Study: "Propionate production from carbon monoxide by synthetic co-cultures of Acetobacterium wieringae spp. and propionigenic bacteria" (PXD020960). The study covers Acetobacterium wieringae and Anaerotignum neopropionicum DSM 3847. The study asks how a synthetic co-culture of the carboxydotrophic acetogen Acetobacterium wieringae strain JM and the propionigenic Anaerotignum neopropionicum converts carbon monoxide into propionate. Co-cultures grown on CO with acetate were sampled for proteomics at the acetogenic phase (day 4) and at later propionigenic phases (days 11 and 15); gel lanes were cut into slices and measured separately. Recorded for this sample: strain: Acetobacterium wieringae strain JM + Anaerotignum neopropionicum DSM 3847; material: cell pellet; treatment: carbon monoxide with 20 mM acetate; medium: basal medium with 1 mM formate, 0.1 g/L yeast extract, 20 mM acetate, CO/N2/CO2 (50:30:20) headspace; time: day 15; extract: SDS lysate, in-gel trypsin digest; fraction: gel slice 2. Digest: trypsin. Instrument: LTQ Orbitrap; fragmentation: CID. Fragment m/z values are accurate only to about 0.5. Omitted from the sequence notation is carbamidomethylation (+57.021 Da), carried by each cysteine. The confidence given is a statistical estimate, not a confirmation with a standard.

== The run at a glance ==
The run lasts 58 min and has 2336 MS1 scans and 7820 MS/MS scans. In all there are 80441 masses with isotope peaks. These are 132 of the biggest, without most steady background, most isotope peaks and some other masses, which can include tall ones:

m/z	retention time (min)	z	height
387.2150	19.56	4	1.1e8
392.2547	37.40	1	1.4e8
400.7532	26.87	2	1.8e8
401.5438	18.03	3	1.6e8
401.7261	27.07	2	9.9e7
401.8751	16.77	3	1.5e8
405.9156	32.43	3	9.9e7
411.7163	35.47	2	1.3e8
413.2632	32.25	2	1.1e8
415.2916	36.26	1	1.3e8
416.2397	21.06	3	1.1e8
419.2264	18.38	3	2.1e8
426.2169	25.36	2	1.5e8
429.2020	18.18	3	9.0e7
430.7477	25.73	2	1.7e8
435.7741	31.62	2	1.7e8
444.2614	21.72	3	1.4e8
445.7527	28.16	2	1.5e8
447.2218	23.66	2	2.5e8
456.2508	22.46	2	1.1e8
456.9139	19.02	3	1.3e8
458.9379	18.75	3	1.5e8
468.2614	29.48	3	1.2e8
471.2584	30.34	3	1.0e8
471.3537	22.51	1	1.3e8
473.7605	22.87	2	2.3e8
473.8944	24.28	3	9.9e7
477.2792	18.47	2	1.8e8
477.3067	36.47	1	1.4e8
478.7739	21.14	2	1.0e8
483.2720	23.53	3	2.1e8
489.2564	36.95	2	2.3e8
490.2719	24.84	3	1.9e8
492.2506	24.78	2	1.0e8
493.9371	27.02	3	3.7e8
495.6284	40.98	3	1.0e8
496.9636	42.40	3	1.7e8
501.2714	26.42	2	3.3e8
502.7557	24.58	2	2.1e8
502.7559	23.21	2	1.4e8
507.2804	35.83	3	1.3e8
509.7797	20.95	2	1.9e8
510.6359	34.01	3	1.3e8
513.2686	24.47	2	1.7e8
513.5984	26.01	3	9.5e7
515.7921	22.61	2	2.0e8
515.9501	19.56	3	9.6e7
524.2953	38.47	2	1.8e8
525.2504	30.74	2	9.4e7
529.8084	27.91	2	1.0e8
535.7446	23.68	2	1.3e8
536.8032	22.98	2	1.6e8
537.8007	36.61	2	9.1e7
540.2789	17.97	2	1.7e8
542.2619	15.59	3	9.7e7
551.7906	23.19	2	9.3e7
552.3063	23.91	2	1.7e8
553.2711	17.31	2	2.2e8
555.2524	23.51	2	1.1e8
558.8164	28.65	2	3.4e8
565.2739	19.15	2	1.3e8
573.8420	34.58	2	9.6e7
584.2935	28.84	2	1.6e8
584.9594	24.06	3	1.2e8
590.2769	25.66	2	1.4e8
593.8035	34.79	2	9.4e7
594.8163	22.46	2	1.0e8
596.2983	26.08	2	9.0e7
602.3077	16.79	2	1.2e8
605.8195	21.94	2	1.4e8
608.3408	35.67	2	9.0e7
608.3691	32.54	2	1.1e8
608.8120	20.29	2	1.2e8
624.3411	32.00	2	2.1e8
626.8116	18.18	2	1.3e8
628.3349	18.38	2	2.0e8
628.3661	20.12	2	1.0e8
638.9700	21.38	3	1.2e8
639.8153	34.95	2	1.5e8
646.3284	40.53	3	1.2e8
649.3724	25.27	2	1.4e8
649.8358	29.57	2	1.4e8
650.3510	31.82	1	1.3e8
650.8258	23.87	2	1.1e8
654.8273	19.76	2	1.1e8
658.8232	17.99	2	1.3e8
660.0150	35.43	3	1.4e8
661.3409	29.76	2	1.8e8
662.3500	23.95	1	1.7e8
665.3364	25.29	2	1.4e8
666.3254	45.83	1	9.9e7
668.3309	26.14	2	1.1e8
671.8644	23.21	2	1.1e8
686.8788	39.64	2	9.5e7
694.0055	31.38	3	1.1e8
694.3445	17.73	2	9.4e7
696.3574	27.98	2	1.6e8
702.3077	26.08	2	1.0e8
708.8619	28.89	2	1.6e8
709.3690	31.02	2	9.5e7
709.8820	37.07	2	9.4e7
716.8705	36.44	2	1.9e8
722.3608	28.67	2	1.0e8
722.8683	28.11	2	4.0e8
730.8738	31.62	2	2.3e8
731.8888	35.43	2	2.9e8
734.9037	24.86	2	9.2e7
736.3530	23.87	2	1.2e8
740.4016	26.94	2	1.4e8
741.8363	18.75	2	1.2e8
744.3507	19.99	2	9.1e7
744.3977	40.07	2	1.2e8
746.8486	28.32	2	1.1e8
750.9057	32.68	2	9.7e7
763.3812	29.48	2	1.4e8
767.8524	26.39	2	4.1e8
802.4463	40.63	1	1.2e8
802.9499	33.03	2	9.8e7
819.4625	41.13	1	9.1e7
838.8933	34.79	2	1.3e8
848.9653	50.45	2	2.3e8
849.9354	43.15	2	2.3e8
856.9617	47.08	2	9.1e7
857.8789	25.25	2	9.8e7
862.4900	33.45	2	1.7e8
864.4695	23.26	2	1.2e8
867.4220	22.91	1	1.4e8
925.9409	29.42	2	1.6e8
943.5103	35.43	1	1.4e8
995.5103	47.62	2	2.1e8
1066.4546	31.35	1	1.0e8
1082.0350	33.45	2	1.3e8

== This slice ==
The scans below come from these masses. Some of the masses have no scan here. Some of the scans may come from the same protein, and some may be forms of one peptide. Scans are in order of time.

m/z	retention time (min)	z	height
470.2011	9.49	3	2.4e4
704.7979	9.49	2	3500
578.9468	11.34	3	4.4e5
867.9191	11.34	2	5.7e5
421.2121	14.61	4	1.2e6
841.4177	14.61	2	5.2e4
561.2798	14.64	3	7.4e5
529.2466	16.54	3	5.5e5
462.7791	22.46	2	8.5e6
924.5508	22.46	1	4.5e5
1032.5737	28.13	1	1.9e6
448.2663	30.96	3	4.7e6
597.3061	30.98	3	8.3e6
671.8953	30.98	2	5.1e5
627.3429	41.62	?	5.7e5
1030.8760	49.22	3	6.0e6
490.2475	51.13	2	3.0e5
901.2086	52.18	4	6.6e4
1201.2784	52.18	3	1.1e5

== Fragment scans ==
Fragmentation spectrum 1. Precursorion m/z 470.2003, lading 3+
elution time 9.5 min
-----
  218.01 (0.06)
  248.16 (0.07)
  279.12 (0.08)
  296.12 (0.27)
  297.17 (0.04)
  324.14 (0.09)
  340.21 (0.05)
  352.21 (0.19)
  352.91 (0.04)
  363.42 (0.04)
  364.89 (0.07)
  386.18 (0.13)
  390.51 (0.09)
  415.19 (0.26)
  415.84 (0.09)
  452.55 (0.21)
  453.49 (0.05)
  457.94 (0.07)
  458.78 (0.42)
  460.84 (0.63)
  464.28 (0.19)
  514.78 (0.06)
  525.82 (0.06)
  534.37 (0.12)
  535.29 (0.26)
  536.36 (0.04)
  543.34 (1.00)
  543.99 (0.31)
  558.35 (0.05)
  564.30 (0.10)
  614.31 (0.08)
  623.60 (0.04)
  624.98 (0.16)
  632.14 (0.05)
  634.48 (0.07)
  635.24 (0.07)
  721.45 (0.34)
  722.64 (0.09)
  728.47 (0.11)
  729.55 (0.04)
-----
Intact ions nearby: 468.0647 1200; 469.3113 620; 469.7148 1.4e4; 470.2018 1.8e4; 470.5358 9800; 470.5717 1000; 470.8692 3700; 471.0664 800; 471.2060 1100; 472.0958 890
Leading candidate: CYGSGGVNSHNEK, probability 98%
Assigned peaks:
296.12  a2
324.14  b2
364.89  y6²⁺
390.51  y3
464.28  prec-H2O³⁺
514.78  y10²⁺
534.37  y11-H2O²⁺
543.34  y11²⁺
564.30  b6-H2O
614.31  y5
624.98  y12²⁺
728.47  y6
729.55  y6 13C

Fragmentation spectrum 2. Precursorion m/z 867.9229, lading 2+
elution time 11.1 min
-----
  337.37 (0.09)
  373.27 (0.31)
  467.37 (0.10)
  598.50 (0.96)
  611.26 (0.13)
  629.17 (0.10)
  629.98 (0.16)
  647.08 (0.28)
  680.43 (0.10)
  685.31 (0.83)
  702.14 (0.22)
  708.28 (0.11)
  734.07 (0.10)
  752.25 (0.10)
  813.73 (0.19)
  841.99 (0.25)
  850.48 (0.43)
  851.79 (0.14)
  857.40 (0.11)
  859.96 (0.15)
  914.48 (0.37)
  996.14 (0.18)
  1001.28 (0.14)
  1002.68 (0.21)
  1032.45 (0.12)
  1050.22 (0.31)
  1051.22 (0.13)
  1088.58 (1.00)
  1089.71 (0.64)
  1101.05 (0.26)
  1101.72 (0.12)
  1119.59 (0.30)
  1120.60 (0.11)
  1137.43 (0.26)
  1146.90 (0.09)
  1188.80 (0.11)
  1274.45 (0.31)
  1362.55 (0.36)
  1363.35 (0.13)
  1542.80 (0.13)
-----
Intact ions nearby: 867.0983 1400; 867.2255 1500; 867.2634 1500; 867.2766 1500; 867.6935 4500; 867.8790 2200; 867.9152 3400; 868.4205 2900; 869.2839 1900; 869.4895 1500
Leading candidate: SASSQSVSSTQSPQPTR, probability 99%
Assigned peaks:
373.27  y3
598.50  y5
629.17  b7-H2O
647.08  b7
685.31  y6
702.14  y13²⁺
734.07  b8
914.48  y8
1001.28  y9
1032.45  b11-H2O
1050.22  b11
1051.22  b11 13C
1088.58  y10
1089.71  y10 13C
1119.59  b12-H2O
1120.60  b12-H2O 13C
1137.43  b12
1274.45  y12
1362.55  b14
1542.80  b16-H2O

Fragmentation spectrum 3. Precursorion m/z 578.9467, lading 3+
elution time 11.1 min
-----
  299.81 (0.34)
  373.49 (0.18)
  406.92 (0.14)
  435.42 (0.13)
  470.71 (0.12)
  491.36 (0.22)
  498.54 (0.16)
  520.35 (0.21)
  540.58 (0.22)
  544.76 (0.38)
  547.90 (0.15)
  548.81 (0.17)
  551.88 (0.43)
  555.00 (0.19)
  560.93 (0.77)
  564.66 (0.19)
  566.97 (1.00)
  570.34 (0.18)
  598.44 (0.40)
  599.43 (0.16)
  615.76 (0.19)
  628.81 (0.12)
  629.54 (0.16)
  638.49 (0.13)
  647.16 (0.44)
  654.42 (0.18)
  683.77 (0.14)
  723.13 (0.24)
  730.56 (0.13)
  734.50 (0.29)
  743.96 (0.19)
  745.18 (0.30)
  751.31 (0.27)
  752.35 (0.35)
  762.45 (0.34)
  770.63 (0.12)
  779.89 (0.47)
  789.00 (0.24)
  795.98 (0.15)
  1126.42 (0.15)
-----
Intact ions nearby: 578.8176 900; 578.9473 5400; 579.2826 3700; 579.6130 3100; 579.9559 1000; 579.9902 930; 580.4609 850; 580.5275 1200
Same neutral mass as scan 2, in a different charge state and at about the same time. Shared peaks include that scan's b8, y3 and y5.
Leading candidate: SASSQSVSSTQSPQPTR, probability 99%
Assigned peaks:
299.81  y5²⁺
373.49  y3
520.35  a6
544.76  y10²⁺
598.44  y5
599.43  y5 13C
730.56  b15²⁺
734.50  b8
789.00  y15²⁺

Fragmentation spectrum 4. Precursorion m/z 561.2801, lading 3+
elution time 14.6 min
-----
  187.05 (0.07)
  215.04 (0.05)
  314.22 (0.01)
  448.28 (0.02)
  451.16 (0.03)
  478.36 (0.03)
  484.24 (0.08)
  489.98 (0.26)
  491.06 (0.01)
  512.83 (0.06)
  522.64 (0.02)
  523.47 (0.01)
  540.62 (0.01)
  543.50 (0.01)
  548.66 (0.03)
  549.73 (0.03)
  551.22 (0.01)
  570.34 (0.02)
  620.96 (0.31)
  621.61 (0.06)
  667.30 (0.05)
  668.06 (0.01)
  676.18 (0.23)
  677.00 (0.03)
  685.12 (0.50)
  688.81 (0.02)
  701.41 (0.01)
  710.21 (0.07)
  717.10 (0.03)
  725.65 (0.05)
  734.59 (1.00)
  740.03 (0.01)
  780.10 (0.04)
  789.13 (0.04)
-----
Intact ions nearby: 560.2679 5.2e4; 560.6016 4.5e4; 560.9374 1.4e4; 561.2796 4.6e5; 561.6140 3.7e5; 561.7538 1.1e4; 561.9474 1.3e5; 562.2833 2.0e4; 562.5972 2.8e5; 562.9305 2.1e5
Leading candidate: DVVQTDEHEQGLRR, probability 99%
Assigned peaks:
187.05  a2
215.04  b2
448.28  y7²⁺
484.24  y4-NH3 or y12-H2O³⁺
489.98  y12³⁺
512.83  y8²⁺
620.96  y10²⁺
667.30  b12-H2O²⁺
676.18  b12²⁺ or y11-H2O²⁺
685.12  y11²⁺
734.59  y12²⁺

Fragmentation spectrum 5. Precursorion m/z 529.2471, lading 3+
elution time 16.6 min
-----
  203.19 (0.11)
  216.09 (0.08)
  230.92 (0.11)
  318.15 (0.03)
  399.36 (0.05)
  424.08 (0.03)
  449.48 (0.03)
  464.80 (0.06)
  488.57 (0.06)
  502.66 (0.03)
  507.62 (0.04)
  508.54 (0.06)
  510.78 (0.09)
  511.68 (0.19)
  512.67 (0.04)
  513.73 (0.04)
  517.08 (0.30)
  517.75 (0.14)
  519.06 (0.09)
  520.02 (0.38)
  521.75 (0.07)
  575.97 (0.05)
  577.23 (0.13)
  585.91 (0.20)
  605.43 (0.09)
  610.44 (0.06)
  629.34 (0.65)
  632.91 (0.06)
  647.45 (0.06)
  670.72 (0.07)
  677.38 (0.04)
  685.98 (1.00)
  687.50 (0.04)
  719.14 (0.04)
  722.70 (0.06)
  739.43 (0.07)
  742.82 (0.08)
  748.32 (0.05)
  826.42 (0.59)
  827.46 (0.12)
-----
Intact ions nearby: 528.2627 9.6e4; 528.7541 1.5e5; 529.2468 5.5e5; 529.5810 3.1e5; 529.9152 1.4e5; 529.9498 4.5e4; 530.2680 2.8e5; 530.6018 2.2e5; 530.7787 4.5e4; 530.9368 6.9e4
Leading candidate: TNLSQNSFM(ox)DKER, probability 99%
Assigned peaks:
216.09  b2
464.80  y7²⁺
511.68  b9-H2O²⁺ or b9-NH3²⁺
520.02  b9²⁺
521.75  y8²⁺
585.91  y9²⁺
629.34  y10²⁺
685.98  y11²⁺
742.82  y12²⁺

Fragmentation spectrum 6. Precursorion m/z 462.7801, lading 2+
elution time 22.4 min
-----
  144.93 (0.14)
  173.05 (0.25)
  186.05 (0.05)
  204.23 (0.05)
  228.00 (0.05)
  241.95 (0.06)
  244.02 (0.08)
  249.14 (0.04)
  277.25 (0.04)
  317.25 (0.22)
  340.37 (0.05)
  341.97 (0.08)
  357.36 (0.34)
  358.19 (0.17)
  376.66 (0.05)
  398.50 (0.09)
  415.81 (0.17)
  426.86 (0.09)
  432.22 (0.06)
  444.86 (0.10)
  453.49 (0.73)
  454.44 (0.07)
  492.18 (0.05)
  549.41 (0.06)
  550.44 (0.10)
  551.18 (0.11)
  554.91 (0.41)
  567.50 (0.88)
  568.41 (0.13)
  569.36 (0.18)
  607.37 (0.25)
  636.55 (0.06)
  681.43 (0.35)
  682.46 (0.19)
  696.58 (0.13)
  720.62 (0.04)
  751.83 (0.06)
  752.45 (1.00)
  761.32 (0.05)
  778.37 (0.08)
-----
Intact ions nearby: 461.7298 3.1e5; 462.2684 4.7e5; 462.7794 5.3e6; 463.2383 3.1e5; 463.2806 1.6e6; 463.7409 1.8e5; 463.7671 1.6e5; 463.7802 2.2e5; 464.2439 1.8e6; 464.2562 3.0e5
Leading candidate: TAANPLPIK, probability 99%
Assigned peaks:
144.93  a2
173.05  b2
244.02  b3
357.36  y3
376.66  y7²⁺
453.49  prec-H2O²⁺
549.41  y5-H2O
550.44  b6-H2O or y5-NH3
551.18  b6-NH3
567.50  y5
681.43  y6
682.46  y6 13C
752.45  y7
761.32  b8-NH3
778.37  b8

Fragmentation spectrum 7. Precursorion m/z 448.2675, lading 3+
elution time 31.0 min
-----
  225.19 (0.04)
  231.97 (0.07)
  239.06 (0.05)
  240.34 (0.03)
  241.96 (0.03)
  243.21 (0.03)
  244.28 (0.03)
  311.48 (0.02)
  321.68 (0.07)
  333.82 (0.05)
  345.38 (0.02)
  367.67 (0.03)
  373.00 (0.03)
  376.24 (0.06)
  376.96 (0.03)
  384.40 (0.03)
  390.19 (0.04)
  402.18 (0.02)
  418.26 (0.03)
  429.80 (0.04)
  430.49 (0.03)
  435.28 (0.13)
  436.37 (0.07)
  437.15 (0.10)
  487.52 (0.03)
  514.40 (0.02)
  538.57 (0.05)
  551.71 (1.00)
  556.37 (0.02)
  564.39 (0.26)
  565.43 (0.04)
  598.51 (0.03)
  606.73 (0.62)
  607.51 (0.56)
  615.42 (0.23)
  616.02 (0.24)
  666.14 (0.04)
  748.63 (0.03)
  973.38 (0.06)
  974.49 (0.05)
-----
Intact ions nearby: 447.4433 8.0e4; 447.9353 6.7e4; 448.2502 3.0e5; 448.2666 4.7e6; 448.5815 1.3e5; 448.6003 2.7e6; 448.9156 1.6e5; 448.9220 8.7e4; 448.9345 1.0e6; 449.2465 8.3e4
Leading candidate: IQKPQAIELFR, probability 99%
Assigned peaks:
241.96  b2
333.82  b6²⁺
390.19  b7²⁺
435.28  y3
551.71  y9²⁺
564.39  y4
565.43  y4 13C
606.73  y10-NH3²⁺ or y10-H2O²⁺
615.42  y10²⁺
666.14  b6
973.38  y8

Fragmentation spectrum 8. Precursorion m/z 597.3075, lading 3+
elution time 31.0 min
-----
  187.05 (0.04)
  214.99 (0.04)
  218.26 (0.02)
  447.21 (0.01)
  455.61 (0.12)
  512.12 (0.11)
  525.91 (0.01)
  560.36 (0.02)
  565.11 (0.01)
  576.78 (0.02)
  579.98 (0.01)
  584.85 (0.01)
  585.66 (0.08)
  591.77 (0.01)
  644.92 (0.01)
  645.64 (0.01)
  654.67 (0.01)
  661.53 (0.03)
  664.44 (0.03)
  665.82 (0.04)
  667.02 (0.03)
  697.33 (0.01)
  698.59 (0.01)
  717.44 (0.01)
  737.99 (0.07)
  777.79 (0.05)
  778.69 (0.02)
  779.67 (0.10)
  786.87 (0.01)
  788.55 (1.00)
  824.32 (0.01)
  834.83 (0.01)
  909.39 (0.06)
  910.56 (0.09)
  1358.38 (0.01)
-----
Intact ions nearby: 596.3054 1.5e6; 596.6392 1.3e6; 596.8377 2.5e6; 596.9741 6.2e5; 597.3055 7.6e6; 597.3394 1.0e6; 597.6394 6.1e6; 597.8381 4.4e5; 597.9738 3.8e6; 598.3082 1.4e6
Leading candidate: TITFDKPYYTLNDAK, probability 99%
Assigned peaks:
187.05  a2
661.53  y6
664.44  y11²⁺
737.99  y12²⁺
779.67  y13-H2O²⁺
788.55  y13²⁺

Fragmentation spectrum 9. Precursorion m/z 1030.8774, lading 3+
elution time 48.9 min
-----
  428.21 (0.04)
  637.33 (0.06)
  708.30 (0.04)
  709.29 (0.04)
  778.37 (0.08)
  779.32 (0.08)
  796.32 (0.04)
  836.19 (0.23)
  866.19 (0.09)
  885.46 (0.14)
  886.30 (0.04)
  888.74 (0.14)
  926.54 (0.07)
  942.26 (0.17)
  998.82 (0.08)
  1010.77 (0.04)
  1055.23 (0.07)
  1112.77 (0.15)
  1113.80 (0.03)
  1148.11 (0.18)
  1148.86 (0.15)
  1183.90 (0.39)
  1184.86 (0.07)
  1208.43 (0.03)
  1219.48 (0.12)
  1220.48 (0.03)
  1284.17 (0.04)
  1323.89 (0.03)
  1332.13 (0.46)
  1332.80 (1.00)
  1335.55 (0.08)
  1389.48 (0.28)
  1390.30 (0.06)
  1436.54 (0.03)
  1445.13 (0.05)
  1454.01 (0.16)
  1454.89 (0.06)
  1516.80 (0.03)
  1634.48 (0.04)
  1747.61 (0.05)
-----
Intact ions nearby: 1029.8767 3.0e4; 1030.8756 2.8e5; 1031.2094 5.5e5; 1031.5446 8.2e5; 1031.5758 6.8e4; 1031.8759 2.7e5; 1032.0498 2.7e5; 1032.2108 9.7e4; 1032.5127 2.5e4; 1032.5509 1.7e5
Leading candidate: AIENPEAAADLLLVDNPEIDRDLAVASQK, probability 90%
Assigned peaks:
428.21  b4
637.33  b6-NH3
708.30  b7-NH3
778.37  y14²⁺ or b8-H2O
779.32  b8-NH3
796.32  b8
836.19  y15²⁺
885.46  y16²⁺
888.74  y25³⁺
926.54  y26³⁺
942.26  y17²⁺
998.82  y18²⁺
1055.23  y19²⁺
1112.77  y20²⁺
1148.11  y21²⁺
1183.90  y22²⁺
1208.43  b12
1219.48  y23²⁺
1332.13  y25²⁺
1389.48  y26²⁺
1454.01  y27²⁺

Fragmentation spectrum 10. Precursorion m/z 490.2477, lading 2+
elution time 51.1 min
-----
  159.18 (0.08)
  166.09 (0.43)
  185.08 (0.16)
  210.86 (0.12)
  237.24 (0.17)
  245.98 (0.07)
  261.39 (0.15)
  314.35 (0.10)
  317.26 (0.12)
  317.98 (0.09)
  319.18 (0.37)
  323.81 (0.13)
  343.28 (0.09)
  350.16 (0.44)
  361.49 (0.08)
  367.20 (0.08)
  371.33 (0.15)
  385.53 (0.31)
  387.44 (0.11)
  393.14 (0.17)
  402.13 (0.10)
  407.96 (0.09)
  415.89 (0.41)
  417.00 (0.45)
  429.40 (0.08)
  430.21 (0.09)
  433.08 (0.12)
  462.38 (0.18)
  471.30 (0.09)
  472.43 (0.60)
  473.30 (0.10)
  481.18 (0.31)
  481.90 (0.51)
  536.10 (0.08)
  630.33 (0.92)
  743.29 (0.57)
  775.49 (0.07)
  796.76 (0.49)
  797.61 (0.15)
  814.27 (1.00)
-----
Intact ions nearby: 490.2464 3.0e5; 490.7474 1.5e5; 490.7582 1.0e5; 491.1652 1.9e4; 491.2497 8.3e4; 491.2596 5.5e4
Leading candidate: TDINWIAF, probability 75%; alternatively none of these, probability 25%
Assigned peaks:
159.18  immonium W
166.09  y1
237.24  y2
350.16  y3
481.18  prec-H2O²⁺
536.10  y4
630.33  b5
743.29  b6
814.27  b7

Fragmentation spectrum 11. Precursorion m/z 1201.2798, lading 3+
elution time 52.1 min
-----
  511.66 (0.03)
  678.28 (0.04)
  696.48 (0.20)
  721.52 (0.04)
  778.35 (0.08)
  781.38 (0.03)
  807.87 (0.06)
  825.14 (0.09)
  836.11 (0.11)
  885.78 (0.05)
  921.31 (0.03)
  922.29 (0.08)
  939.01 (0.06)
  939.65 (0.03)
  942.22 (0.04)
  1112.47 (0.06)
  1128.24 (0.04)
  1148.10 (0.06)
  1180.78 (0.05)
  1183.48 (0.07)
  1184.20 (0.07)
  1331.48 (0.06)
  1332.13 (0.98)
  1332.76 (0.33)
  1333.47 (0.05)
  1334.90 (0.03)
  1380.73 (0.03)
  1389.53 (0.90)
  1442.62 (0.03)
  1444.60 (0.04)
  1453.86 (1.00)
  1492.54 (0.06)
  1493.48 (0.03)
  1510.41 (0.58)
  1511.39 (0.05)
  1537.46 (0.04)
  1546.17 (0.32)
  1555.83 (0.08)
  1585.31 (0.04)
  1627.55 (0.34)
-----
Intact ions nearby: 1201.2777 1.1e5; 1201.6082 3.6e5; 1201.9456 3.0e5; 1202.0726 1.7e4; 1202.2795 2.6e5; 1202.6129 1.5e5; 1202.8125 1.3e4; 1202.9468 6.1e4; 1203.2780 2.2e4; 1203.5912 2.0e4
Compared with scan 9, this peptide measures about 511.21 Da heavier. The peaks in common include scan 9's y15²⁺, y17²⁺, y20²⁺, y21²⁺, y22²⁺, y25²⁺, y26²⁺ and y27²⁺.
Leading candidate: GYQYAIENPEAAADLLLVDNPEIDRDLAVASQK, probability 99%
Assigned peaks:
678.28  b6-H2O
696.48  b6
721.52  y13²⁺
778.35  y14²⁺
825.14  b7
836.11  y15²⁺
921.31  b8-H2O
922.29  b8-NH3
942.22  y17²⁺
1112.47  y20²⁺
1148.10  y21²⁺
1183.48  y22²⁺
1332.13  y25²⁺
1389.53  y26²⁺
1453.86  y27²⁺
1510.41  y28²⁺
1546.17  y29²⁺
1555.83  y14
1585.31  b29²⁺
1627.55  y30²⁺

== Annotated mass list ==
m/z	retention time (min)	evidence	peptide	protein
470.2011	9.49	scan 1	CYGSGGVNSHNEK	Clostridial hydrophobic W (A0A5D0WQQ7)
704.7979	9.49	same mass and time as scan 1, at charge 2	CYGSGGVNSHNEK	Clostridial hydrophobic W (A0A5D0WQQ7)
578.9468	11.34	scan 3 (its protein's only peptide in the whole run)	SASSQSVSSTQSPQPTR	Zinc ribbon domain-containing protein (A0A5D0WVN0) (rests on one peptide)
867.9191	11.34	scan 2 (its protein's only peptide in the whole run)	SASSQSVSSTQSPQPTR	Zinc ribbon domain-containing protein (A0A5D0WVN0) (rests on one peptide)
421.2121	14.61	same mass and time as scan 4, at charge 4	DVVQTDEHEQGLRR	aroB
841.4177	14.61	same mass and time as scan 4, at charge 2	DVVQTDEHEQGLRR	aroB
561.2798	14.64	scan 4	DVVQTDEHEQGLRR	aroB
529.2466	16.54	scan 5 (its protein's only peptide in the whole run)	TNLSQNSFM(ox)DKER	HipA-like C-terminal domain-containing protein (A0A136WH86) (rests on one peptide)
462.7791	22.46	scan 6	TAANPLPIK	ABC transporter substrate-binding protein (A0ABY6HGE5)
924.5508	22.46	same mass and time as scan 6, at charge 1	TAANPLPIK	ABC transporter substrate-binding protein (A0ABY6HGE5)
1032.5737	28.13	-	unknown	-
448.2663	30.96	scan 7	IQKPQAIELFR	aroB
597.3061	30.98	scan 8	TITFDKPYYTLNDAK	Clostridial hydrophobic W (A0A5D0WQQ7)
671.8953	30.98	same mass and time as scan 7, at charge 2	IQKPQAIELFR	aroB
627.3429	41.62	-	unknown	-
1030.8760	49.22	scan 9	AIENPEAAADLLLVDNPEIDRDLAVASQK	ABC transporter substrate-binding protein (A0ABY6HGE5)
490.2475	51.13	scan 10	TDINWIAF (uncertain)	Clostridial hydrophobic W (A0A5D0WQQ7), if the peptide is right
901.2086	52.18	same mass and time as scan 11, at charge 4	GYQYAIENPEAAADLLLVDNPEIDRDLAVASQK	ABC transporter substrate-binding protein (A0ABY6HGE5)
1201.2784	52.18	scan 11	GYQYAIENPEAAADLLLVDNPEIDRDLAVASQK	ABC transporter substrate-binding protein (A0ABY6HGE5)

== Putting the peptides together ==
- Scans 1 and 8: 2 peptides of Clostridial hydrophobic W (FXB42_06730, A0A5D0WQQ7, Acetobacterium wieringae). These scans cover residues 252-264 and 278-292 of its 321 residues. Scan 10 may belong here too.
- Scans 4 and 7: 2 peptides of 3-dehydroquinate synthase (aroB, A0A5D0WNC4, Acetobacterium wieringae). These scans cover residues 228-241 and 345-355 of its 355 residues.
- Scans 6, 9 and 11: 3 peptides of ABC transporter substrate-binding protein (LNN31_03890, A0ABY6HGE5, Acetobacterium wieringae). These scans cover residues 93-101 and 241-273 of its 324 residues.